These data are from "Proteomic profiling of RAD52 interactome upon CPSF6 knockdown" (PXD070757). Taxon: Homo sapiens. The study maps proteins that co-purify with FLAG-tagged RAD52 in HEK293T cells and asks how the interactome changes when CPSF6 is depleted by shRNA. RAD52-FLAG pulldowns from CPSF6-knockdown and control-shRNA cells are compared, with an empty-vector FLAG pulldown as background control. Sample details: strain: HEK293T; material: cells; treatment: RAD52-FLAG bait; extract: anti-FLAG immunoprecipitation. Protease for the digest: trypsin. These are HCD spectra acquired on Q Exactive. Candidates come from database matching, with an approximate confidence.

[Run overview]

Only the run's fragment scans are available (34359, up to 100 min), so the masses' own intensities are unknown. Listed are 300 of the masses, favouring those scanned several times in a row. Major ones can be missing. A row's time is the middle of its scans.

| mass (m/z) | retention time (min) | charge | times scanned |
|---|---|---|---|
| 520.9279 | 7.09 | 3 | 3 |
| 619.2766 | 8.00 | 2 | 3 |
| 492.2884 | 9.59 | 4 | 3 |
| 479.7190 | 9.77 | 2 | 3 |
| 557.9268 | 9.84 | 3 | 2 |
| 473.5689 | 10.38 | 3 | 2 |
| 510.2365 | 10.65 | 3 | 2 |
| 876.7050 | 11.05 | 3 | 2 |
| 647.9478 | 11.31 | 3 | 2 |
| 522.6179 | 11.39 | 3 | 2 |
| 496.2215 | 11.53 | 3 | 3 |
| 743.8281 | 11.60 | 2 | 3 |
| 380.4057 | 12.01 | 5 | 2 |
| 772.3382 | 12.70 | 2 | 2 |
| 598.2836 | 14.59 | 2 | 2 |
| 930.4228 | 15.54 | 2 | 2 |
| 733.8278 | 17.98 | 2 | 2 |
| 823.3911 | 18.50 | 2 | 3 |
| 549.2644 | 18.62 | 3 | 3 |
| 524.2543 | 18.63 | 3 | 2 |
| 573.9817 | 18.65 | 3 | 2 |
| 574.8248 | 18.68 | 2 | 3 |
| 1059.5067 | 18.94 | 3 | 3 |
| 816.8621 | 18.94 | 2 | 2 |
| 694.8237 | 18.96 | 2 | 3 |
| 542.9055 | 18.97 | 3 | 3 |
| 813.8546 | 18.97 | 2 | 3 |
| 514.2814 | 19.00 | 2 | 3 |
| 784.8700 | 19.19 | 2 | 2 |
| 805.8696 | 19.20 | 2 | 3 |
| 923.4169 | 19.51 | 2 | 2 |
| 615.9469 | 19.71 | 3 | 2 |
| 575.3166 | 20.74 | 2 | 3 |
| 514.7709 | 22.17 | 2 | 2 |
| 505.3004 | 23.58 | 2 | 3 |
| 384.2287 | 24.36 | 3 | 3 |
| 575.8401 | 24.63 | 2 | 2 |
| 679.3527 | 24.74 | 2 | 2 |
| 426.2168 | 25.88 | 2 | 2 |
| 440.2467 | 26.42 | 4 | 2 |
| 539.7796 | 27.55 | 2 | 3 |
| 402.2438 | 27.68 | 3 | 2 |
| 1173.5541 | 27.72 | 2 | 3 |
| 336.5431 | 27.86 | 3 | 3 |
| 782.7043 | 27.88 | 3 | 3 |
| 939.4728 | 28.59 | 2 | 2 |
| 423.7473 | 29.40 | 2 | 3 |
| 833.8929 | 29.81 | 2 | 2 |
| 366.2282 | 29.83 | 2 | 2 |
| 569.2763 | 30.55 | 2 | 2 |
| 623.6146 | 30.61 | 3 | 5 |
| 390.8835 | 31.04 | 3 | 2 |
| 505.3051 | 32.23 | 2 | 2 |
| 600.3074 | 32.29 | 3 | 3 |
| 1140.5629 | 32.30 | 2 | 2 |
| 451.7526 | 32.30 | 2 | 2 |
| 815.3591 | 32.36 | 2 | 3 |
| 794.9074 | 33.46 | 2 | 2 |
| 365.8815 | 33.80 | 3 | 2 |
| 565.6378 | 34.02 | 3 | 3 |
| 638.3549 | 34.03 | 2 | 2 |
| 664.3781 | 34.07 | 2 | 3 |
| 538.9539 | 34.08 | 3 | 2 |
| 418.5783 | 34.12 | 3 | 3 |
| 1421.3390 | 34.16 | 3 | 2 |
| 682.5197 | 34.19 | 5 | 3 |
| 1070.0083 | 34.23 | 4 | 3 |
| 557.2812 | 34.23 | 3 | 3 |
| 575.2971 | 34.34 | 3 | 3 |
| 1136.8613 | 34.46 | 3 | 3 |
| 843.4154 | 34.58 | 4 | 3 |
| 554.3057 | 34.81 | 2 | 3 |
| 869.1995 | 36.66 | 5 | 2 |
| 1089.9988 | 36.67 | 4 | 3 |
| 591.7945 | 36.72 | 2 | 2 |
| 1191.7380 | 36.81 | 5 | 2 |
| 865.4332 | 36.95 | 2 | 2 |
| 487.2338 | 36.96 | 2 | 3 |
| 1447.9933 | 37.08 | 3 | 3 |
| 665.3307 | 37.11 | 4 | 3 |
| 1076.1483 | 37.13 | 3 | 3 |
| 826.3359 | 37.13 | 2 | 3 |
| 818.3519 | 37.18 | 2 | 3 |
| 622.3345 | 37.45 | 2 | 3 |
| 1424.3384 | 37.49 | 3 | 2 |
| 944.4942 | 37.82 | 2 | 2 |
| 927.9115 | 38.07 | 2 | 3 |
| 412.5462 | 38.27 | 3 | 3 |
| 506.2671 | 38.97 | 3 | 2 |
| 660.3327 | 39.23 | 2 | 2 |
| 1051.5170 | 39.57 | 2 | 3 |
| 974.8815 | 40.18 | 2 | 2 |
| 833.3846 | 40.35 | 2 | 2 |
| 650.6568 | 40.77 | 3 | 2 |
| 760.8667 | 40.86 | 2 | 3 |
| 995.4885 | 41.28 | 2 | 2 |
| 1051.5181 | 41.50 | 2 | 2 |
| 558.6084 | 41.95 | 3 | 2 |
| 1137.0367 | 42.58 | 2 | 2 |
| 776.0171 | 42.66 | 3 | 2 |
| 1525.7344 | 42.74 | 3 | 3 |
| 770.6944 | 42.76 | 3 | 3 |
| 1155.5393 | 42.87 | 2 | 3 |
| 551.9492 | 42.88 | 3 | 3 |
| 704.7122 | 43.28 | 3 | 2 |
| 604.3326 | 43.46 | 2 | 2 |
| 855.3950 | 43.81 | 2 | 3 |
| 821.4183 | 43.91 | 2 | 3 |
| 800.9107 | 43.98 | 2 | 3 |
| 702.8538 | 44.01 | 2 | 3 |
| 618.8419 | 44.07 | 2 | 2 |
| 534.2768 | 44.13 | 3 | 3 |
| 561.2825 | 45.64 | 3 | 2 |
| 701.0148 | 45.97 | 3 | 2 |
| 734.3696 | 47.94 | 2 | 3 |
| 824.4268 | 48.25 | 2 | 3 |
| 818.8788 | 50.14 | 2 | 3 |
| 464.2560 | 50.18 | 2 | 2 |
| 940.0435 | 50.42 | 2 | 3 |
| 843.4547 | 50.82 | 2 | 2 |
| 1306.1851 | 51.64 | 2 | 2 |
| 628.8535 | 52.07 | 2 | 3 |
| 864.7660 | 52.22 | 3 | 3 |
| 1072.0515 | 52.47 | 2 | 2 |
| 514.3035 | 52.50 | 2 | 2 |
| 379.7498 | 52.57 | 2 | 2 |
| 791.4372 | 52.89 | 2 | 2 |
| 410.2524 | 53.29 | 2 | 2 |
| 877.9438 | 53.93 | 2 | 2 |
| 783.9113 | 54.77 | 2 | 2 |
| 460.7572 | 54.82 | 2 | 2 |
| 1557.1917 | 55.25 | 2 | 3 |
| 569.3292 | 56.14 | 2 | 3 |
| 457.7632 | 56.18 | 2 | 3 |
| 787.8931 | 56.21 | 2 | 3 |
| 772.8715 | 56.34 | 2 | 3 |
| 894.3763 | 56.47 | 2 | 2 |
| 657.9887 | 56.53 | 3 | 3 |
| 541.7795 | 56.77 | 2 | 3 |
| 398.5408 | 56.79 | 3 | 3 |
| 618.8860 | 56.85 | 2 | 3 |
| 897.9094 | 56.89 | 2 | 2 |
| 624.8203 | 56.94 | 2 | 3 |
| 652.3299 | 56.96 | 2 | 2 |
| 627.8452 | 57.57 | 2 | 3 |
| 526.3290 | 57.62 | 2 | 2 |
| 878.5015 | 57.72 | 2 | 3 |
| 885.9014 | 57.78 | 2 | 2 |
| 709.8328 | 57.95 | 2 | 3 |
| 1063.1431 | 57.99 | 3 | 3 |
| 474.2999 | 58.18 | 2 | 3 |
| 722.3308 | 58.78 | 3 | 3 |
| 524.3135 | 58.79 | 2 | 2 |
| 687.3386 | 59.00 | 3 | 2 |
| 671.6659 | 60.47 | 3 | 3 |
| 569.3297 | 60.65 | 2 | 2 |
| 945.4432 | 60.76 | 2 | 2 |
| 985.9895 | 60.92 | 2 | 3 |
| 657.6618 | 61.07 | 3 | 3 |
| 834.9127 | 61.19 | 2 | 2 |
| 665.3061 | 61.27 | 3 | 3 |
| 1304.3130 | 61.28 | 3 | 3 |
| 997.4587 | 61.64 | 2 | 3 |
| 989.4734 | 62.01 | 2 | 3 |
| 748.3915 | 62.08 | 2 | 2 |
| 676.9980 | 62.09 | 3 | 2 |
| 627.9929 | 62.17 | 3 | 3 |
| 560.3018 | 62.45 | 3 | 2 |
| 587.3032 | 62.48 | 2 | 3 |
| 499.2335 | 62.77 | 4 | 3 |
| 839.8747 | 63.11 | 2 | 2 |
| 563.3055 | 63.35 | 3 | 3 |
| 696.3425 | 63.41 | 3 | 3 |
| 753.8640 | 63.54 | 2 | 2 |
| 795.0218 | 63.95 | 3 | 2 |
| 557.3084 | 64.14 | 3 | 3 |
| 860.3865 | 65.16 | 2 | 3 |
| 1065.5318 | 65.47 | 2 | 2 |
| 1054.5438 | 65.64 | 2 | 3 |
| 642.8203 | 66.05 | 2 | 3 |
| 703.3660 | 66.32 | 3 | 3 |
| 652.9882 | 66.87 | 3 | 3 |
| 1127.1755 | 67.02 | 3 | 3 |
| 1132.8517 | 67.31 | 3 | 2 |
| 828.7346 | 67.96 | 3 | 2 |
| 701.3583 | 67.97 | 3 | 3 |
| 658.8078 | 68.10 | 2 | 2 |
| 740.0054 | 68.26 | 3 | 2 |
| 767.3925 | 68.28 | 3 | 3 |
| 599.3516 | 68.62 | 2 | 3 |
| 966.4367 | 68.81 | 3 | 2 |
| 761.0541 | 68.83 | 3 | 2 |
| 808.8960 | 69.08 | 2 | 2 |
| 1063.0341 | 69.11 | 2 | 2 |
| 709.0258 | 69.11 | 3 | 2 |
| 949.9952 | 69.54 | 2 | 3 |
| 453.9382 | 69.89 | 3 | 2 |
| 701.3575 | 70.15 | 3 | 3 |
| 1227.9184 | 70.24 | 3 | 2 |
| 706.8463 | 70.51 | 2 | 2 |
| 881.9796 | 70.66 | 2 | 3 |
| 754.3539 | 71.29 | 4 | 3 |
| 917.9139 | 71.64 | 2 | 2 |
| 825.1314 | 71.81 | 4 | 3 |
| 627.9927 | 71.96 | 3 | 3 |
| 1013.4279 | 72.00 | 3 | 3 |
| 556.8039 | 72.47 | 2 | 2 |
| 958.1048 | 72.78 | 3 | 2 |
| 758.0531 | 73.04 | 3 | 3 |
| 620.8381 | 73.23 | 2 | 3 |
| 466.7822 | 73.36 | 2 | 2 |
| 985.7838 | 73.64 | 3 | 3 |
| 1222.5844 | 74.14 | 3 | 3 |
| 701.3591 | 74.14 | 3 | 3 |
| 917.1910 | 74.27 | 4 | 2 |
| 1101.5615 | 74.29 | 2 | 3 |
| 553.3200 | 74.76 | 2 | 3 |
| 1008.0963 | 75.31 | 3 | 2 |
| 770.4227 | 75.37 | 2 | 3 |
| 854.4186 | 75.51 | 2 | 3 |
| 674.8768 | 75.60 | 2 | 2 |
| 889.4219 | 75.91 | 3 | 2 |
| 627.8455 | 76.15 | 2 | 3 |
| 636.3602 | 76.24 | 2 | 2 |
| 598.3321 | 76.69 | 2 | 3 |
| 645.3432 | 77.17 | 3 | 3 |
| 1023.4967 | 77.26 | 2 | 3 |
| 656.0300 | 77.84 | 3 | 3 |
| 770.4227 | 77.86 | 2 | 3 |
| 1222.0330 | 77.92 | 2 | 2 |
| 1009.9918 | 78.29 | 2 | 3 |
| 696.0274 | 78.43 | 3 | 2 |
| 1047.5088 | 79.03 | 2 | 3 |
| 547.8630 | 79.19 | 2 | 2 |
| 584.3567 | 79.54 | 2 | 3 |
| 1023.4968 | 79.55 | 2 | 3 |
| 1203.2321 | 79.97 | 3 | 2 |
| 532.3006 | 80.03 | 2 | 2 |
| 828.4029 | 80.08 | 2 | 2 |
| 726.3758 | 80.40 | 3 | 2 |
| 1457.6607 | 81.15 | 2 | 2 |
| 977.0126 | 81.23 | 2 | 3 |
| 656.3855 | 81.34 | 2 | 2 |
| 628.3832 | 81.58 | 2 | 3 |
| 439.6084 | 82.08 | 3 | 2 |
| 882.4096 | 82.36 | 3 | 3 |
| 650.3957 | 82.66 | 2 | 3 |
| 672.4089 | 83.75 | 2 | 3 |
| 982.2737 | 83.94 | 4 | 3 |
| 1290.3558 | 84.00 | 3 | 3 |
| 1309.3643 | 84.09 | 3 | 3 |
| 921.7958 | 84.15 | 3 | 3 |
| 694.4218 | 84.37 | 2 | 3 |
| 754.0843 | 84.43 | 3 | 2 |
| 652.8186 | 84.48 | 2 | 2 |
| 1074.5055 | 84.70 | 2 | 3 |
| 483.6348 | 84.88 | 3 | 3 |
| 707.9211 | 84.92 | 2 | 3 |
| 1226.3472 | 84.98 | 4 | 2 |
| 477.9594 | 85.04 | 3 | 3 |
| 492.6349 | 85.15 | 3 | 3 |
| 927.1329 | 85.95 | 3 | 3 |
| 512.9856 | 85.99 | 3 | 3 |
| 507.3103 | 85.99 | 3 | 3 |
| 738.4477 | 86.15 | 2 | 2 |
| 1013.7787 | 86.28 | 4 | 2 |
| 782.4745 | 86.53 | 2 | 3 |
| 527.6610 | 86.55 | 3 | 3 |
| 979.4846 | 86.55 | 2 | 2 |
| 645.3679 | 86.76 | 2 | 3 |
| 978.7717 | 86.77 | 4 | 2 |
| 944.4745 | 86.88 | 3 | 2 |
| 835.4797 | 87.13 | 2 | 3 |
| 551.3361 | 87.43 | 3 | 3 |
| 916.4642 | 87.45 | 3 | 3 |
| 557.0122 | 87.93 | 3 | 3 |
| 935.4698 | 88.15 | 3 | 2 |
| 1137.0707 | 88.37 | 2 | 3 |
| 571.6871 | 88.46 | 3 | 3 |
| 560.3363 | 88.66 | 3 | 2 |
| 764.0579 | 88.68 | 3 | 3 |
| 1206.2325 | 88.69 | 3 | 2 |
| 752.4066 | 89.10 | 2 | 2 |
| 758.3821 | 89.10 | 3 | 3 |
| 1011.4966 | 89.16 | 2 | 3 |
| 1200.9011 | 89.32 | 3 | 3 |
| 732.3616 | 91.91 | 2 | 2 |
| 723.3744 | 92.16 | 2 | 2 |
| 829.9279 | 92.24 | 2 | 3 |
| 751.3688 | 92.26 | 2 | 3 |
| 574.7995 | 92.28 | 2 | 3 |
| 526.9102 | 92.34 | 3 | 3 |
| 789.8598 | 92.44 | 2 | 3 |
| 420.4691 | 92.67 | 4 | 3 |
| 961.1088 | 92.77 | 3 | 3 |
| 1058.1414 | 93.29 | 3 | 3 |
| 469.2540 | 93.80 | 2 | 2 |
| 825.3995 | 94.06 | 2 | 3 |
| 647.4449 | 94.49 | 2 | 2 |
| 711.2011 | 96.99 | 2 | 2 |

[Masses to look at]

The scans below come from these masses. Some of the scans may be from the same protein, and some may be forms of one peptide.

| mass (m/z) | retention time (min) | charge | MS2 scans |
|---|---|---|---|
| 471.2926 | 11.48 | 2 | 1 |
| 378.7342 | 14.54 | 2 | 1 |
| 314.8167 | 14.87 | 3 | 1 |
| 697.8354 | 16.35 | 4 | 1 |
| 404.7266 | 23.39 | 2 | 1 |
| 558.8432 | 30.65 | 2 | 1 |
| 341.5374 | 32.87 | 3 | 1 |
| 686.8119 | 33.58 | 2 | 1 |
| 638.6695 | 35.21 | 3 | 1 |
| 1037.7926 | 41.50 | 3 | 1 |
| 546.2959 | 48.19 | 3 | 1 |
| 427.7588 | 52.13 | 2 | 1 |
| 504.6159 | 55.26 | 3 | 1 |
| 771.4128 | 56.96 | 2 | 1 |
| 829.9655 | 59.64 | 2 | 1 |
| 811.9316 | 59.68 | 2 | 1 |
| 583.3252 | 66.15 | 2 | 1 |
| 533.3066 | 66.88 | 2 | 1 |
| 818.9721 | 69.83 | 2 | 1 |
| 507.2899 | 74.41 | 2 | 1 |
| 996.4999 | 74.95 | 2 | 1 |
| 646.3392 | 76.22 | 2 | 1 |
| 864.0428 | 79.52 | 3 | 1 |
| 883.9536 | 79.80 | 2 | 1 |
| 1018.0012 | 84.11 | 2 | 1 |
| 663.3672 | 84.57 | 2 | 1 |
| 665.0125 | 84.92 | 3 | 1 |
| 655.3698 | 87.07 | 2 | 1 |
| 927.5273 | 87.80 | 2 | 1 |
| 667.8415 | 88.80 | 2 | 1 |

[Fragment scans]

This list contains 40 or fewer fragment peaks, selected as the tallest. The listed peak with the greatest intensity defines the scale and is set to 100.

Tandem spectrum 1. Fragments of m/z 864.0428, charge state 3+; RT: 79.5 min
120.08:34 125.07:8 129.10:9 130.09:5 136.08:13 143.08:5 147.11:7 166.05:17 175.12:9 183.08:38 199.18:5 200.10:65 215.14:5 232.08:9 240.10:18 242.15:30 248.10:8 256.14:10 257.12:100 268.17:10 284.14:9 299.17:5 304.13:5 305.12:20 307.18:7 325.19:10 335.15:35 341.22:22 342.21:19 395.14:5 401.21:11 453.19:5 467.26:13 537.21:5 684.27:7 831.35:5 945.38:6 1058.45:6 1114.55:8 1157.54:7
Best match: no peptide assigned

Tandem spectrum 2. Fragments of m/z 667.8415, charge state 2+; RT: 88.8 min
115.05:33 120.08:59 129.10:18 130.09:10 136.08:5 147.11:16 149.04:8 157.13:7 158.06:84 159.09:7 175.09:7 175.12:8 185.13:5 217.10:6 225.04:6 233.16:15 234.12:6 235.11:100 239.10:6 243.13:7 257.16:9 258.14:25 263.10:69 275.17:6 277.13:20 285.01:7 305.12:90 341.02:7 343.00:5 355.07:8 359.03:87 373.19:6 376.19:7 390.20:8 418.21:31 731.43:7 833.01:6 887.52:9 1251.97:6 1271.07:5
Best match: (carb)-NFIVWLEDQK
How sure: 0.90
Protein: RNA transcription, translation and transport factor protein (RTRAF, Q9Y224)
Marked peaks: b2 (305.12) | b1 (158.06) | immonium F (120.08) | b3 (418.21) | y2-NH3 (258.14) | a2 (277.13) | y1-H2O (129.10) | y1 (147.11) | y1-NH3 (130.09) | y2-H2O (257.16) | y3 (390.20) | immonium W (159.09) | LE internal (243.13) | y2 (275.17)

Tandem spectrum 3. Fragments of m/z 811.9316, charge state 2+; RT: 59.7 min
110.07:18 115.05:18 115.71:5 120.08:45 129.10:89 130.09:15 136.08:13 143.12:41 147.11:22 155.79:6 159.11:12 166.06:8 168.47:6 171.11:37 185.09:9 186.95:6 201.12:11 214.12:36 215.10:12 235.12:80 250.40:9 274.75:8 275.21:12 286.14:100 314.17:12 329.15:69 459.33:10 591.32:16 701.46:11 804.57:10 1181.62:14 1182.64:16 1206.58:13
Best match: (carb)-AVDIPHMDIEALKK
How sure: 0.65
Protein: Large ribosomal subunit protein uL1 (RPL10A, P62906), if the peptide is right
Marked peaks: y1-H2O (129.10) | b3 (329.15) | b2 (214.12) | y1 (147.11) | immonium H (110.07) | b1 (115.05) | y10++ (591.32) | y1-NH3 (130.09) | y2 (275.21) | y4 (459.33)

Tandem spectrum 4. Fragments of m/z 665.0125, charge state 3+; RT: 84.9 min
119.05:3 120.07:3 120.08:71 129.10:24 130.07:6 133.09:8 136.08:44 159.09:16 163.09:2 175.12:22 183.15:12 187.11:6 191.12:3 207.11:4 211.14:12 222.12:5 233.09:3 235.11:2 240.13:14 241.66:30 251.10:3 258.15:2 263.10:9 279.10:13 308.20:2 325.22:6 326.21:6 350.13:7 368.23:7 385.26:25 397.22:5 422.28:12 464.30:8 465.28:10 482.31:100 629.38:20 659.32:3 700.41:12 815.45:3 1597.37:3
Best match: EKPLWFDVYDAFPPLR
How sure: 0.90
Protein: Small ribosomal subunit protein mS23 (MRPS23, Q9Y3D9)
Marked peaks: y4 (482.31) | immonium F (120.08) | immonium Y (136.08) | y4++ (241.66) | y3 (385.26) | y1 (175.12) | y5 (629.38) | immonium W (159.09) | b2-H2O (240.13) | YD internal (279.10) | PL-CO internal (183.15) | PL internal (211.14) | y6 (700.41) | y4-NH3 (465.28) | FD internal (263.10) | y4-H2O (464.30) | y3-NH3 (368.23) | YDA internal (350.13) | PLW internal (397.22) | PLWFD internal (659.32) | y7 (815.45) | YD-CO internal (251.10) | FD-CO internal (235.11) | PPL internal (308.20) | b2 (258.15)

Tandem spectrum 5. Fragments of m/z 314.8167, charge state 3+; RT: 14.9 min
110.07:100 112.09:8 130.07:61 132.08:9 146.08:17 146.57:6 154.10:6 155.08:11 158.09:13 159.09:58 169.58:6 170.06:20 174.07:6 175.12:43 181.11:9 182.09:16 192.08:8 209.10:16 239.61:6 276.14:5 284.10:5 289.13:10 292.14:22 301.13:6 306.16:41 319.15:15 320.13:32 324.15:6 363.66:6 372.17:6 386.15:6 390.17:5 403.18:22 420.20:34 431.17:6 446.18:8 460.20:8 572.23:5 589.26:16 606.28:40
Best match: no peptide assigned

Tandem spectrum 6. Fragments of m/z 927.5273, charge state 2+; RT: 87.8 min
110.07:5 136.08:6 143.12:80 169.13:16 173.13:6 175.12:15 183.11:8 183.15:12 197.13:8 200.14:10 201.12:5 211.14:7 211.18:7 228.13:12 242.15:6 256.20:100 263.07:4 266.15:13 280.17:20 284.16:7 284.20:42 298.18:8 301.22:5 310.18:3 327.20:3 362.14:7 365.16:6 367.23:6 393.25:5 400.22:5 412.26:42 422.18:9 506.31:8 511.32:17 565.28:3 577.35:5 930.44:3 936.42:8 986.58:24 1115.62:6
Best match: (cam)-LLQVVEEPQALAAFLR
How sure: 0.75
Protein: Glutamate-rich WD repeat-containing protein 1 (GRWD1, Q9BQ67), if the peptide is right
Marked peaks: a2 (256.20) | a1 (143.12) | b3 (412.26) | b2 (284.20) | y9 (986.58) | b4 (511.32) | y1 (175.12) | QV internal (228.13) | QV-CO internal (200.14) | y4 (506.31) | y10 (1115.62) | LQ internal (242.15) | y5 (577.35) | QVV internal (327.20)

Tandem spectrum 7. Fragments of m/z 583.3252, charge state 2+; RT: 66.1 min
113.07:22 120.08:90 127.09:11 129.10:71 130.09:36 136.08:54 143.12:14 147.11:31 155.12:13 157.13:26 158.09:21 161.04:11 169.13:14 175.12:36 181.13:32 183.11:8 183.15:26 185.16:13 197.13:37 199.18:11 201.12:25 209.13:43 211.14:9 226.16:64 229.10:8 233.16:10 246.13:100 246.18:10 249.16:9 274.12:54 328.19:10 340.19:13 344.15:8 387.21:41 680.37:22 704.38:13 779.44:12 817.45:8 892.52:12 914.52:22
Best match: C(cam)LLVGFSTLR
How sure: 0.90
Protein: Cap-specific mRNA (nucleoside-2'-O-)-methyltransferase 2 (CMTR2, Q8IYT2)
Marked peaks: a2 (246.13) | immonium F (120.08) | b2 (274.12) | b3 (387.21) | y1 (175.12) | y6 (680.37) | y1-NH3 (158.09) | y7 (779.44) | y8 (892.52)

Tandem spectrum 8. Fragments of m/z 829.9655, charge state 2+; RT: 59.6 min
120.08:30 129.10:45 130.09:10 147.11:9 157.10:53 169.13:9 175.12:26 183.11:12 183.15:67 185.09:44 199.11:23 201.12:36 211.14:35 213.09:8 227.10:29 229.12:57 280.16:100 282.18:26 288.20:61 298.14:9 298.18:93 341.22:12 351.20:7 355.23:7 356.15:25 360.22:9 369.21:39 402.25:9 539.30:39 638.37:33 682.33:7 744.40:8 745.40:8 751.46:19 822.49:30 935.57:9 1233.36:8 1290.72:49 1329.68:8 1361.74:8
Best match: SPIAPEELALVHNLR
How sure: 0.99
Protein: Small ribosomal subunit protein mS29 (DAP3, P51398)
Marked peaks: b3-H2O (280.16) | b3 (298.18) | PI-CO internal (183.15) | y2 (288.20) | a2 (157.10) | y11 (1290.72) | b2 (185.09) | b4 (369.21) | y4 (539.30) | PI internal (211.14) | y5 (638.37) | y7 (822.49) | PE internal (227.10) | y1 (175.12) | PIA internal (282.18) | PEE internal (356.15) | PE-CO internal (199.11) | y6 (751.46) | a4 (341.22) | y8 (935.57) | y3 (402.25) | y12 (1361.74) | b4-H2O (351.20)

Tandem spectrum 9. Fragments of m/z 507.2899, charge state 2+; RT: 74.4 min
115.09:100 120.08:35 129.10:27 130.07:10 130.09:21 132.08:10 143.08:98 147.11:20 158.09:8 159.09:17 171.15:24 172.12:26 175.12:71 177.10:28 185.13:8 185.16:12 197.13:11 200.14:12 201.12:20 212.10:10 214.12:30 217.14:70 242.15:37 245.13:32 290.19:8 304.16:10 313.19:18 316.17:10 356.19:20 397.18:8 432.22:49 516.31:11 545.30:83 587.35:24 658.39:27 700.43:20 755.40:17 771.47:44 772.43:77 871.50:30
Best match: (carb)-VVNLLQER
How sure: 0.85
Protein: Protein transport protein Sec24A (SEC24A, O95486)
Marked peaks: a1 (115.09) | b1 (143.08) | y4 (545.30) | y6 (772.43) | y1 (175.12) | y3 (432.22) | b2 (242.15) | y7 (871.50) | VN internal (214.12) | y5 (658.39) | b3 (356.19) | y6-NH3 (755.40) | y2 (304.16) | y1-NH3 (158.09)

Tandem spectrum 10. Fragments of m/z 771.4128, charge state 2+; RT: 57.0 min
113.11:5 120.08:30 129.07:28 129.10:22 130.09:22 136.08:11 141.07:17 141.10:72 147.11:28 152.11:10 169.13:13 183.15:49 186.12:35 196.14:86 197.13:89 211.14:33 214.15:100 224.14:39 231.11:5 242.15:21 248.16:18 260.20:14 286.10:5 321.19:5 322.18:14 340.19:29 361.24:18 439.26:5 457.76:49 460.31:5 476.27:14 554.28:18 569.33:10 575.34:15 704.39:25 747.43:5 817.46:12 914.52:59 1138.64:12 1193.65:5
Best match: K(cam)YDAFLASESLIK
How sure: 0.45
Other candidates: (cam)-KYDAFLASESLIK (0.25)
These differ only in where the modification sits.
Protein: Large ribosomal subunit protein uL1 (RPL10A, P62906), if the peptide is right
Marked peaks for the first candidate: immonium F (120.08) | y1 (147.11) | y1-H2O (129.10) | y1-NH3 (130.09) | y2 (260.20) | immonium Y (136.08) | y11 (1193.65) | a2 (321.19) | y7 (747.43) | y4 (460.31)

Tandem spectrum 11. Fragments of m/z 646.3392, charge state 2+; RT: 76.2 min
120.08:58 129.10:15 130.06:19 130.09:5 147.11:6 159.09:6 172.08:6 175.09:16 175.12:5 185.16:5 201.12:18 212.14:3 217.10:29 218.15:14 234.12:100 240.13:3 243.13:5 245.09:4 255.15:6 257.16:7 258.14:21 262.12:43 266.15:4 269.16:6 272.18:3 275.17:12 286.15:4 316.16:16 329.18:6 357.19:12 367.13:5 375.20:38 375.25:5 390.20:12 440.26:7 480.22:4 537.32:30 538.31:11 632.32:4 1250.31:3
Compared with scan 2, the neutral mass is about 43.00 Da lighter. Recurring here: that scan's y1, y2 and y3. Shifted by that mass: scan 2's b2 to 262.12, b3 to 375.20.
Best match: NFIVWLEDQK
How sure: 0.99
Protein: RNA transcription, translation and transport factor protein (RTRAF, Q9Y224)
Marked peaks: a2 (234.12) | immonium F (120.08) | b2 (262.12) | b3 (375.20) | y2-NH3 (258.14) | y1-H2O (129.10) | y2 (275.17) | b3-H2O (357.19) | y3 (390.20) | y2-H2O (257.16) | immonium W (159.09) | y1 (147.11) | y1-NH3 (130.09) | LE internal (243.13) | y5 (632.32) | b2-NH3 (245.09) | VW internal (286.15)
Likely interfering peptide: DNHLLGTFDLTGIPPAPR (3+), giving y1 (175.12) | b3 (367.13) | y4 (440.26) | b4 (480.22) | y5 (537.32)

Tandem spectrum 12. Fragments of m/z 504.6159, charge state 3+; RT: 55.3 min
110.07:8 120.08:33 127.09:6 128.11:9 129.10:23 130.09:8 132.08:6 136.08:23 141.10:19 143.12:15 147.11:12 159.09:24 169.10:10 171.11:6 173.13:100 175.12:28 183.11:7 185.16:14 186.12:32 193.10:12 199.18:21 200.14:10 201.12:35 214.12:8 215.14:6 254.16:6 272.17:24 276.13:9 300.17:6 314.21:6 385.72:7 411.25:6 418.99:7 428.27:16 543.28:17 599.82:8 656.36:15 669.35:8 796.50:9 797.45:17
Best match: TVLIWENLDRPR
How sure: 0.99
Protein: Low-density lipoprotein receptor-related protein 4 (LRP4, O75096)
Marked peaks: a2 (173.13) | b2 (201.12) | y1 (175.12) | immonium W (159.09) | y2 (272.17) | y8++ (543.28) | y3 (428.27) | y10++ (656.36) | y9++ (599.82) | b2-H2O (183.11) | y6++ (385.72) | y2-H2O (254.16) | b3 (314.21) | IW internal (300.17) | y3-NH3 (411.25)

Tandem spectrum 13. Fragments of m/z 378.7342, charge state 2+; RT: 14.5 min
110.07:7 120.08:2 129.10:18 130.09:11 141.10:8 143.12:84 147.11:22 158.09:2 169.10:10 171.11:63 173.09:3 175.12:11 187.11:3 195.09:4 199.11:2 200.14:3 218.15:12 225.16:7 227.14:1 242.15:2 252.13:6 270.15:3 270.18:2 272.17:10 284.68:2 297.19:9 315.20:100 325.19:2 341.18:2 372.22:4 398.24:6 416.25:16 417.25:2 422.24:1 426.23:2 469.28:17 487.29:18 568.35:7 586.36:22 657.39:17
Best match: VAVATPAK
How sure: 0.99
Protein: Nucleolin (NCL, P19338)
Marked peaks: y3 (315.20) | a2 (143.12) | b2 (171.11) | y1 (147.11) | y6 (586.36) | y1-H2O (129.10) | y5 (487.29) | y5-H2O (469.28) | y7 (657.39) | y4 (416.25) | y2 (218.15) | y1-NH3 (130.09) | PA internal (169.10) | y3-H2O (297.19) | PA-CO internal (141.10) | y6-H2O (568.35) | ATP-H2O internal (252.13) | y4-H2O (398.24) | ATP internal (270.15) | y2-H2O (200.14) | AT internal (173.09) | y6-H2O++ (284.68) | b3 (270.18) | ATPA internal (341.18) | TP internal (199.11) | AVA internal (242.15)

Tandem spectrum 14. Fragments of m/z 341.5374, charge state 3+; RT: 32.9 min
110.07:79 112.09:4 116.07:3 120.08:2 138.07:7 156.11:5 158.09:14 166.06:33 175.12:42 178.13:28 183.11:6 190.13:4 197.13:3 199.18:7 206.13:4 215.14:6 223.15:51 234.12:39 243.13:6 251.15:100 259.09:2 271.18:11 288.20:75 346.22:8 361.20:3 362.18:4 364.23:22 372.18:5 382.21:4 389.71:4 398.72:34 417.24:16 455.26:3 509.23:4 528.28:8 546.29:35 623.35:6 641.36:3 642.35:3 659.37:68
Best match: LLHIEELR
How sure: 0.99
Protein: RNA transcription, translation and transport factor protein (RTRAF, Q9Y224)
Marked peaks: LH internal (251.15) | immonium H (110.07) | y2 (288.20) | y5 (659.37) | LH-CO internal (223.15) | y1 (175.12) | y4 (546.29) | y6++ (398.72) | b3 (364.23) | y3 (417.24) | y1-NH3 (158.09) | y2-NH3 (271.18) | y4-H2O (528.28) | b3-H2O (346.22) | a2 (199.18) | IE internal (243.13) | IE-CO internal (215.14) | IEE internal (372.18) | y6-H2O++ (389.71) | HIEE internal (509.23) | immonium R-NH3 (112.09) | y5-NH3 (642.35) | y5-H2O (641.36) | y7++ (455.26)

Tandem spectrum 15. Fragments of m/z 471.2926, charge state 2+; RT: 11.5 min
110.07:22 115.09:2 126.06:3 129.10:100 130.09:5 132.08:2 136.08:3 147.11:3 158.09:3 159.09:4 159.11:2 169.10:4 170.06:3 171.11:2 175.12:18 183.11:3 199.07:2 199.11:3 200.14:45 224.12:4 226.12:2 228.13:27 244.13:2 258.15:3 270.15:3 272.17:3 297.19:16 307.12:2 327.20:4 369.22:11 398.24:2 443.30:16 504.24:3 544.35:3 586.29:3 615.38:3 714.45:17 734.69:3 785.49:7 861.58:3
Best match: (cam)-VAVATPAKK
How sure: 0.85
Protein: Nucleolin (NCL, P19338)
Marked peaks: a1 (129.10) | a2 (200.14) | b2 (228.13) | y7 (714.45) | PAK internal (297.19) | y4 (443.30) | y8 (785.49) | y1-NH3 (130.09) | b3 (327.20) | PA internal (169.10) | y1 (147.11) | ATP internal (270.15) | y6 (615.38) | TP internal (199.11) | y5 (544.35) | b4 (398.24) | AV internal (171.11)

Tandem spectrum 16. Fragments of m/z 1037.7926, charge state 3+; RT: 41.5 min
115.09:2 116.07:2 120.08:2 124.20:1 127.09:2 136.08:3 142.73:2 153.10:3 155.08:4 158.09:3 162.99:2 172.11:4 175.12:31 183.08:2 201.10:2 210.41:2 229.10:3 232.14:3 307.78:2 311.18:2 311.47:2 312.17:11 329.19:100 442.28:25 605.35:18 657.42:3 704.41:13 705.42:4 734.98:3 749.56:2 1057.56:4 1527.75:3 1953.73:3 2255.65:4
Best match: RTC(cam)ETGEPMEAESGDTSSEGPAQVYLPGR
How sure: 0.90
Protein: Glutamate-rich WD repeat-containing protein 1 (GRWD1, Q9BQ67)
Marked peaks: y3 (329.19) | y1 (175.12) | y4 (442.28) | y5 (605.35) | y6 (704.41) | y3-NH3 (312.17) | GP internal (155.08) | y2 (232.14) | immonium Y (136.08) | y1-NH3 (158.09) | PM internal (229.10) | GP-CO internal (127.09) | PM-CO internal (201.10) | y3-H2O (311.18)

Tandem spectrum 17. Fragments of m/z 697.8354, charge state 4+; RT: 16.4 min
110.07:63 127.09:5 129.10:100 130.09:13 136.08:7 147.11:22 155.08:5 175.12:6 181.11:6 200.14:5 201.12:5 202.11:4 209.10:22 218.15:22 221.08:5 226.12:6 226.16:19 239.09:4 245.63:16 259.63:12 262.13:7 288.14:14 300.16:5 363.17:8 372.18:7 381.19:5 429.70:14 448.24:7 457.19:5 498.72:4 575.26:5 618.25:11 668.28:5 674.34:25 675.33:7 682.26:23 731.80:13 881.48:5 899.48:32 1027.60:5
Best match: HAATHGPADC(cam)SEEVAEVKPKPETEAK
How sure: 0.99
Protein: Zinc finger protein 668 (ZNF668, Q96K58)
Marked peaks: y1-H2O (129.10) | immonium H (110.07) | y8 (899.48) | y6 (674.34) | b13++ (682.26) | y1 (147.11) | b2 (209.10) | y2 (218.15) | KP internal (226.16) | b9++ (429.70) | b6++ (288.14) | y1-NH3 (130.09) | b14++ (731.80) | b5++ (259.63) | b4-H2O (363.17) | b8++ (372.18) | b3-H2O (262.13) | y4 (448.24) | a2 (181.11) | GPA internal (226.12) | GP internal (155.08) | GP-CO internal (127.09) | PETE internal (457.19) | b6 (575.26) | y2-H2O (200.14) | y9 (1027.60) | EVA internal (300.16) | b4 (381.19) | y8-H2O (881.48) | y2-NH3 (201.12)

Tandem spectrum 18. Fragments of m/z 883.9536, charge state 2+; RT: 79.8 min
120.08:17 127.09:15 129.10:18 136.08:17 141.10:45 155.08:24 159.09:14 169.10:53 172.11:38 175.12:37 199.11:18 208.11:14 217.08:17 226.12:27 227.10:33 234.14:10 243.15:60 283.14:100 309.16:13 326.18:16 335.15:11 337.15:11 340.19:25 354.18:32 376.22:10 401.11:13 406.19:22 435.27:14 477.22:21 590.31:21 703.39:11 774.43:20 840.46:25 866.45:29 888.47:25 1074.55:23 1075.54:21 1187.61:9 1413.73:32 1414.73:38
Best match: APGQPELWNALLAAC(cam)R
How sure: 0.99
Protein: tRNA endonuclease ANKZF1 (ANKZF1, Q9H8Y5)
Marked peaks: PGQ internal (283.14) | b2 (169.10) | a2 (141.10) | y12 isotope (1414.73) | y1 (175.12) | PE internal (227.10) | y12 (1413.73) | b4 (354.18) | b3 (226.12) | PEL internal (340.19) | y8 (888.47) | PG internal (155.08) | y9 (1074.55) | y3 (406.19) | y4 (477.22) | y5 (590.31) | y7 (774.43) | PE-CO internal (199.11) | a4 (326.18) | PG-CO internal (127.09) | b3-H2O (208.11) | immonium W (159.09) | y2 (335.15) | b4-NH3 (337.15) | y6 (703.39)

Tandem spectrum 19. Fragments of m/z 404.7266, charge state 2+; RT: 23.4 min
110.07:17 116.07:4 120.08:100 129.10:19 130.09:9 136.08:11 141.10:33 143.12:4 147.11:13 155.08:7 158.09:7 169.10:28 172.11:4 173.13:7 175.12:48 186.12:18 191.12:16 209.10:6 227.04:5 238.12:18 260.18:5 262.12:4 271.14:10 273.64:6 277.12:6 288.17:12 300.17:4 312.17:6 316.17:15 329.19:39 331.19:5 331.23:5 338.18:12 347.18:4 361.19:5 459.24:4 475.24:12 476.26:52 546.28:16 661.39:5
Best match: RTAFASR
How sure: 0.70
Protein: Growth/differentiation factor 6 (GDF6, Q6KF10), if the peptide is right
Marked peaks: immonium F (120.08) | b4 (476.26) | y1 (175.12) | b3 (329.19) | y3-NH3 (316.17) | y1-NH3 (158.09) | b3-NH3 (312.17) | b4-NH3 (459.24)

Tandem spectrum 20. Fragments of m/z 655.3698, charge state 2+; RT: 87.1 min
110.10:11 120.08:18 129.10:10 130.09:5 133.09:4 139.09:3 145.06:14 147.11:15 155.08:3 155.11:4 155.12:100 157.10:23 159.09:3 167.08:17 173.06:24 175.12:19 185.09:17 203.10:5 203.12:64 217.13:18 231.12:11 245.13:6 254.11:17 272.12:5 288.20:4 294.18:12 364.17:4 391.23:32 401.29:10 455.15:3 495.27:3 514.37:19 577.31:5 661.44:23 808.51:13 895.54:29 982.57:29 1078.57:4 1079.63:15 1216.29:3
Best match: VMPSSFFLLLR
How sure: 0.99
Protein: TIP41-like protein (TIPRL, O75663)
Marked peaks: a2 (203.12) | y7 (895.54) | y8 (982.57) | PS-CO internal (157.10) | y5 (661.44) | y1 (175.12) | y4 (514.37) | immonium F (120.08) | PS internal (185.09) | PSS-H2O internal (254.11) | PS-H2O internal (167.08) | y9 (1079.63) | y6 (808.51) | b2 (231.12) | y3 (401.29) | PSS internal (272.12) | y2 (288.20)

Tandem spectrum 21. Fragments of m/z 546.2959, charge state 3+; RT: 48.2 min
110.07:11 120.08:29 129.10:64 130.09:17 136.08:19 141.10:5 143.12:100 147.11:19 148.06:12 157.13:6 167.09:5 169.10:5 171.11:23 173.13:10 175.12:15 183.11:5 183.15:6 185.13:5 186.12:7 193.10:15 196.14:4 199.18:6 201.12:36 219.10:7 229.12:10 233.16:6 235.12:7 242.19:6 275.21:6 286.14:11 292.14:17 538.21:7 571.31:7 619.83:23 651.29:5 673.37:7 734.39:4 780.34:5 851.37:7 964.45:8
Best match: AVDIPH(cam)MDIEALKK
How sure: 0.20
Other candidates: AVDIPHM(cam)DIEALKK (0.15)
These differ only in where the modification sits.
Protein: Large ribosomal subunit protein uL1 (RPL10A, P62906), if the peptide is right
Marked peaks for the first candidate: a2 (143.12) | y1-H2O (129.10) | b2 (171.11) | y10++ (619.83) | y1 (147.11) | y1-NH3 (130.09) | immonium H (110.07) | b3 (286.14) | PH(cam)MD internal (538.21) | y9++ (571.31) | y2 (275.21) | PH(cam)MDI internal (651.29) | PH(cam)MDIE internal (780.34)

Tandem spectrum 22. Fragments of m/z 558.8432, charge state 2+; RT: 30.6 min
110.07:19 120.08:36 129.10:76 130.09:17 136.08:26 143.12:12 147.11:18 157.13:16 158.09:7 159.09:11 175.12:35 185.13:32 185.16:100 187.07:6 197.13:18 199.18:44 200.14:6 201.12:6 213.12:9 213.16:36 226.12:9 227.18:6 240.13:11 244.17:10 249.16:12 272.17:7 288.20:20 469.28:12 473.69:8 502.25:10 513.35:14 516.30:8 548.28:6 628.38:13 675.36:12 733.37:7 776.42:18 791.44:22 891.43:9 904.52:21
Best match: LVLYDRPLK
How sure: 0.99
Protein: RNA-binding protein 15 (RBM15, Q96T37)
Marked peaks: a2 (185.16) | y1-H2O (129.10) | b2 (213.16) | immonium Y (136.08) | y6 (791.44) | y7 (904.52) | y1 (147.11) | y1-NH3 (130.09) | y4 (513.35) | y5 (628.38) | LYDR internal (548.28)

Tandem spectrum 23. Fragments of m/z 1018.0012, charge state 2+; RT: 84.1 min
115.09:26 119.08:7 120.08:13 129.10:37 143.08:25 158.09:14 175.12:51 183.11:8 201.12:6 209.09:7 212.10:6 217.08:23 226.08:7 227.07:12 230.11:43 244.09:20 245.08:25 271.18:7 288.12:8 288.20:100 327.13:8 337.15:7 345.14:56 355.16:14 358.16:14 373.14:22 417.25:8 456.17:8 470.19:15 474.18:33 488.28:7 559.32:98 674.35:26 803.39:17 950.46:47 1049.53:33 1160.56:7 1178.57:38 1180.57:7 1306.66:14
Best match: (carb)-VTQDELKEVFEDAAEIR
How sure: 0.70
Protein: Nucleolin (NCL, P19338), if the peptide is right
Marked peaks: y2 (288.20) | y5 (559.32) | TQD internal (345.14) | y1 (175.12) | y8 (950.46) | TQ internal (230.11) | y10 (1178.57) | y9 (1049.53) | TQDE internal (474.18) | y6 (674.35) | a1 (115.09) | b1 (143.08) | DE internal (245.08) | DE-CO internal (217.08) | QDE internal (373.14) | QD internal (244.09) | y7 (803.39) | b4-NH3 (470.19) | b3-NH3 (355.16) | y11 (1306.66) | DEL internal (358.16) | y1-NH3 (158.09) | immonium F (120.08) | DE-H2O internal (227.07) | TQD-H2O internal (327.13) | y3 (417.25) | y2-NH3 (271.18) | y4 (488.28) | y10-H2O (1160.56) | TQ-H2O internal (212.10)

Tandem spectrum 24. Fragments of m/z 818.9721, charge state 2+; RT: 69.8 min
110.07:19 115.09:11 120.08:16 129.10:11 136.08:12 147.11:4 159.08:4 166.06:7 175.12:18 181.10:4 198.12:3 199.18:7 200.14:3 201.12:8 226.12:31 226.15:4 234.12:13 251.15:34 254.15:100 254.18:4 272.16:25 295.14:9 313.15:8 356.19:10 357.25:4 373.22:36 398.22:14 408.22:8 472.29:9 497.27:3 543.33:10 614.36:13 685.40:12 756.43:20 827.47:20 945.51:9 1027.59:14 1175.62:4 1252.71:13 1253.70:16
Best match: ASLLPQSLAAAAAVPTR
How sure: 0.99
Protein: G-rich sequence factor 1 (GRSF1, Q12849)
Marked peaks: b3-H2O (254.15) | y3 (373.22) | PQ internal (226.12) | b3 (272.16) | y9 (827.47) | y8 (756.43) | y1 (175.12) | y11 (1027.59) | y13 (1252.71) | y6 (614.36) | y7 (685.40) | y3-NH3 (356.19) | y5 (543.33) | PQS-H2O internal (295.14) | y4 (472.29) | PQS internal (313.15) | SL internal (201.12) | b2 (159.08) | PQSLA internal (497.27) | PQ-CO internal (198.12)

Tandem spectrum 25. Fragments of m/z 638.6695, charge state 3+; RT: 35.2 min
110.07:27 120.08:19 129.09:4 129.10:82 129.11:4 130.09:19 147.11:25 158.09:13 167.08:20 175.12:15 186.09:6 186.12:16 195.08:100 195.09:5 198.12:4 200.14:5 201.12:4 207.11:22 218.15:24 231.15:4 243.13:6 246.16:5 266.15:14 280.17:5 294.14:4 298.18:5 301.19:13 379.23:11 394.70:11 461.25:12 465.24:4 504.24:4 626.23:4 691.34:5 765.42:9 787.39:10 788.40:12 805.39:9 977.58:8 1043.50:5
Best match: (cam)-AGKFPSLLTHNENMVAK
How sure: 0.40
Protein: Large ribosomal subunit protein uL1 (RPL10A, P62906), if the peptide is right
Marked peaks: y1-H2O (129.10) | immonium H (110.07) | y1 (147.11) | y2 (218.15) | immonium F (120.08) | y1-NH3 (130.09) | a2 (158.09) | b4 (461.25) | y7 (805.39) | b2 (186.09) | PSL-H2O internal (280.17) | y2-H2O (200.14) | PSL internal (298.18) | y6 (691.34) | y9 (1043.50) | y2-NH3 (201.12)

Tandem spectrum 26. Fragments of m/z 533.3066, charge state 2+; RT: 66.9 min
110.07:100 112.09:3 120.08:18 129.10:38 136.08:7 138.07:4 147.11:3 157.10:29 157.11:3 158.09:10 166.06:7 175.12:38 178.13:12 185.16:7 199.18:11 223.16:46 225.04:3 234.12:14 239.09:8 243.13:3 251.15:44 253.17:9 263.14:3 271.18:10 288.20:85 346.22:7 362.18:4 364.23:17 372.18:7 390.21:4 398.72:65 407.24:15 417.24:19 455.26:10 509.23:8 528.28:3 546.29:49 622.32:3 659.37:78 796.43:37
Against scan 14, the neutral mass is about 43.01 Da heavier. The peaks in common include scan 14's y1, y2, y3, y4, y5, y6++ and y7++. Moved by the same mass: that scan's b3 to 407.24.
Best match: (carb)-LLHIEELR
How sure: 0.90
Protein: RNA transcription, translation and transport factor protein (RTRAF, Q9Y224)
Marked peaks: immonium H (110.07) | y2 (288.20) | y5 (659.37) | y6++ (398.72) | y4 (546.29) | LH-CO internal (223.16) | LH internal (251.15) | y1 (175.12) | a1 (129.10) | y6 (796.43) | b1 (157.10) | y3 (417.24) | LHI internal (364.23) | b3 (407.24) | y1-NH3 (158.09) | y2-NH3 (271.18) | y7++ (455.26) | HIEE internal (509.23) | IEE internal (372.18) | IE internal (243.13) | y1-H2O (157.11) | y4-H2O (528.28) | immonium R-NH3 (112.09)

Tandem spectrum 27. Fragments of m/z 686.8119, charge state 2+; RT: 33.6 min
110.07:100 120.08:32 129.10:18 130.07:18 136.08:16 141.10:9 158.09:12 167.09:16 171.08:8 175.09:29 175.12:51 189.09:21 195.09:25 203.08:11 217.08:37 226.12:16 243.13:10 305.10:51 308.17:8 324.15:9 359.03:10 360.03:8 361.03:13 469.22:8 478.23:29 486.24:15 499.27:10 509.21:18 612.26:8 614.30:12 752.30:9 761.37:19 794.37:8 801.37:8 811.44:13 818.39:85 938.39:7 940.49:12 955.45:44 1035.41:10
Best match: (ac)-MMIHGFQSSHR
How sure: 0.90
Protein: TIP41-like protein (TIPRL, O75663)
Marked peaks: immonium H (110.07) | y7 (818.39) | y1 (175.12) | b2 (305.10) | y8 (955.45) | immonium F (120.08) | y8++ (478.23) | HG internal (195.09) | y6 (761.37) | HG-CO internal (167.09) | y4 (486.24) | y1-NH3 (158.09) | y5 (614.30) | b5 (612.26) | y7-NH3 (801.37) | IHG internal (308.17)

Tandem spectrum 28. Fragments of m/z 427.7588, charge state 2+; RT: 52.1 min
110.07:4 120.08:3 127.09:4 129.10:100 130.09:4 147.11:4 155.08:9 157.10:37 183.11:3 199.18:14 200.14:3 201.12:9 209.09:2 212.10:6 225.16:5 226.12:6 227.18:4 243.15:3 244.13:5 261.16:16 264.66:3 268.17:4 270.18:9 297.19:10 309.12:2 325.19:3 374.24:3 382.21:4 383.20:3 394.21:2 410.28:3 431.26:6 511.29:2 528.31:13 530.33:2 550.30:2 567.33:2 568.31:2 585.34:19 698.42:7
Best match: (carb)-ILGPGLNK
How sure: 0.90
Protein: Large ribosomal subunit protein uL1 (RPL10A, P62906)
Marked peaks: a1 (129.10) | b1 (157.10) | y6 (585.34) | y2 (261.16) | y5 (528.31) | b2 (270.18) | GP internal (155.08) | y7 (698.42) | y4 (431.26) | GPG internal (212.10) | y2-NH3 (244.13) | y1 (147.11) | PGLN internal (382.21) | y1-NH3 (130.09) | LGP internal (268.17) | GP-CO internal (127.09) | y3 (374.24) | LGPG internal (325.19) | y2-H2O (243.15) | y5++ (264.66) | y6-NH3 (568.31)

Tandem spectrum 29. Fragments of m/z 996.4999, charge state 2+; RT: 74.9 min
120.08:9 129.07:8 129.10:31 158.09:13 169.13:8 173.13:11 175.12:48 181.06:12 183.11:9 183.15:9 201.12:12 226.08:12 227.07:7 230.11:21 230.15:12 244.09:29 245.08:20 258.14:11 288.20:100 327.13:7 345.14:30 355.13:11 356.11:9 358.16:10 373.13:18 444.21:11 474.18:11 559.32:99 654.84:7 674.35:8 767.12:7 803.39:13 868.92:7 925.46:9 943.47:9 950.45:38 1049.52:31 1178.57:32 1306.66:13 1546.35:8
Best match: VTQDELKEVFEDAAEIR
How sure: 0.99
Protein: Nucleolin (NCL, P19338)
Marked peaks: y2 (288.20) | y5 (559.32) | y1 (175.12) | y8 (950.45) | y10 (1178.57) | y9 (1049.52) | TQD internal (345.14) | QD internal (244.09) | TQ internal (230.11) | DE internal (245.08) | QDE internal (373.13) | y7 (803.39) | y1-NH3 (158.09) | y11 (1306.66) | KE-CO internal (230.15) | b2 (201.12) | QDE-H2O internal (355.13) | a2 (173.13) | b4 (444.21) | KE internal (258.14) | TQDE internal (474.18) | DEL internal (358.16) | b2-H2O (183.11) | immonium F (120.08) | b8-H2O (925.46) | b8 (943.47) | y6 (674.35) | DE-H2O internal (227.07) | TQD-H2O internal (327.13)

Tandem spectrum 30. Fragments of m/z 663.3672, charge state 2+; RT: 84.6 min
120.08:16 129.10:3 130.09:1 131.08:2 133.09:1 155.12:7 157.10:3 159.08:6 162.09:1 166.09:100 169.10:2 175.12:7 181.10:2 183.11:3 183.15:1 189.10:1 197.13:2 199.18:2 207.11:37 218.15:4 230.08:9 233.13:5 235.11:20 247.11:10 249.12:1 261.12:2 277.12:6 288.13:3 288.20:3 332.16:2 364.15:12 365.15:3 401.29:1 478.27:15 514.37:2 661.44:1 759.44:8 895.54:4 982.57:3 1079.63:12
Relative to scan 20, the neutral mass is about 15.99 Da heavier. Recurring here: that scan's y1, y2, y3, y4, y5, y7, y8 and y9. Moved by the same mass: that scan's b2 to 247.11.
Best match: VM(ox)PSSFFLLLR
How sure: 0.99
Protein: TIP41-like protein (TIPRL, O75663)
Marked peaks: immonium F (120.08) | y9 (1079.63) | b2 (247.11) | y1 (175.12) | y7 (895.54) | b2-CH4SO (183.11) | y8 (982.57) | y2 (288.20) | y4 (514.37) | y3 (401.29) | y5 (661.44)

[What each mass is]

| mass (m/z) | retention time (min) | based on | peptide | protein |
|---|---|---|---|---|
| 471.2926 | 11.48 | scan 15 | (cam)-VAVATPAKK | NCL |
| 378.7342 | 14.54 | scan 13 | VAVATPAK | NCL |
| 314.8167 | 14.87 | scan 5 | unknown | - |
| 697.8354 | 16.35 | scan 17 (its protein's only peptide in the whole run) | HAATHGPADC(cam)SEEVAEVKPKPETEAK | ZNF668 (rests on one peptide) |
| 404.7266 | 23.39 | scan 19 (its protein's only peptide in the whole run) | RTAFASR (uncertain) | GDF6, if the peptide is right (rests on one peptide) |
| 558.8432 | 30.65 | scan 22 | LVLYDRPLK | RBM15 |
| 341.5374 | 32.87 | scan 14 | LLHIEELR | RTRAF |
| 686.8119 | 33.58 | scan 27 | (ac)-MMIHGFQSSHR | TIPRL |
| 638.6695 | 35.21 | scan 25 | (cam)-AGKFPSLLTHNENMVAK (only a guess) | RPL10A, if the peptide is right |
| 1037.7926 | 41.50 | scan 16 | RTC(cam)ETGEPMEAESGDTSSEGPAQVYLPGR | GRWD1 |
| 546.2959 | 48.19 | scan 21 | AVDIPH(cam)MDIEALKK (only a guess) | RPL10A, if the peptide is right |
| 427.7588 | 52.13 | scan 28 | (carb)-ILGPGLNK | RPL10A |
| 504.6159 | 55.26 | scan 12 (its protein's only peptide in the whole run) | TVLIWENLDRPR | LRP4 (rests on one peptide) |
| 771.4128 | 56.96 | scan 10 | K(cam)YDAFLASESLIK (only a guess) | RPL10A, if the peptide is right |
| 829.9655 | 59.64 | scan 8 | SPIAPEELALVHNLR | DAP3 |
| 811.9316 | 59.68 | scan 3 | (carb)-AVDIPHMDIEALKK (uncertain) | RPL10A, if the peptide is right |
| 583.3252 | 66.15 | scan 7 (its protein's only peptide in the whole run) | C(cam)LLVGFSTLR | CMTR2 (rests on one peptide) |
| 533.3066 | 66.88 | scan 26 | (carb)-LLHIEELR | RTRAF |
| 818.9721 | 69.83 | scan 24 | ASLLPQSLAAAAAVPTR | GRSF1 |
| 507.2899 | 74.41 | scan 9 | (carb)-VVNLLQER | SEC24A |
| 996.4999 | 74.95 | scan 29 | VTQDELKEVFEDAAEIR | NCL |
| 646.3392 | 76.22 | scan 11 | NFIVWLEDQK | RTRAF |
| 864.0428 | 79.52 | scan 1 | unknown | - |
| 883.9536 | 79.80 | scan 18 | APGQPELWNALLAAC(cam)R | ANKZF1 |
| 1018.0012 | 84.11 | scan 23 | (carb)-VTQDELKEVFEDAAEIR (uncertain) | NCL, if the peptide is right |
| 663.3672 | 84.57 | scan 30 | VM(ox)PSSFFLLLR | TIPRL |
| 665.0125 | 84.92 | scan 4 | EKPLWFDVYDAFPPLR | MRPS23 |
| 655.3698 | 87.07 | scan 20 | VMPSSFFLLLR | TIPRL |
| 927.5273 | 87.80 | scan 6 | (cam)-LLQVVEEPQALAAFLR (uncertain) | GRWD1, if the peptide is right |
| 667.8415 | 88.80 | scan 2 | (carb)-NFIVWLEDQK | RTRAF |

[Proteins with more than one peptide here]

- Scans 2, 11, 14 and 26: 2 peptides of RNA transcription, translation and transport factor protein (RTRAF, Q9Y224). These scans cover residues 27-36 and 206-213 of its 244 residues.
- Scans 13, 15 and 29: 3 peptides of Nucleolin (NCL, P19338). These scans cover residues 72-80 and 404-420 of its 710 residues. Scan 23 may belong here too.
- Scans 20, 27 and 30: 2 peptides of TIP41-like protein (TIPRL, O75663). These scans cover residues 1-11 and 174-184 of its 272 residues.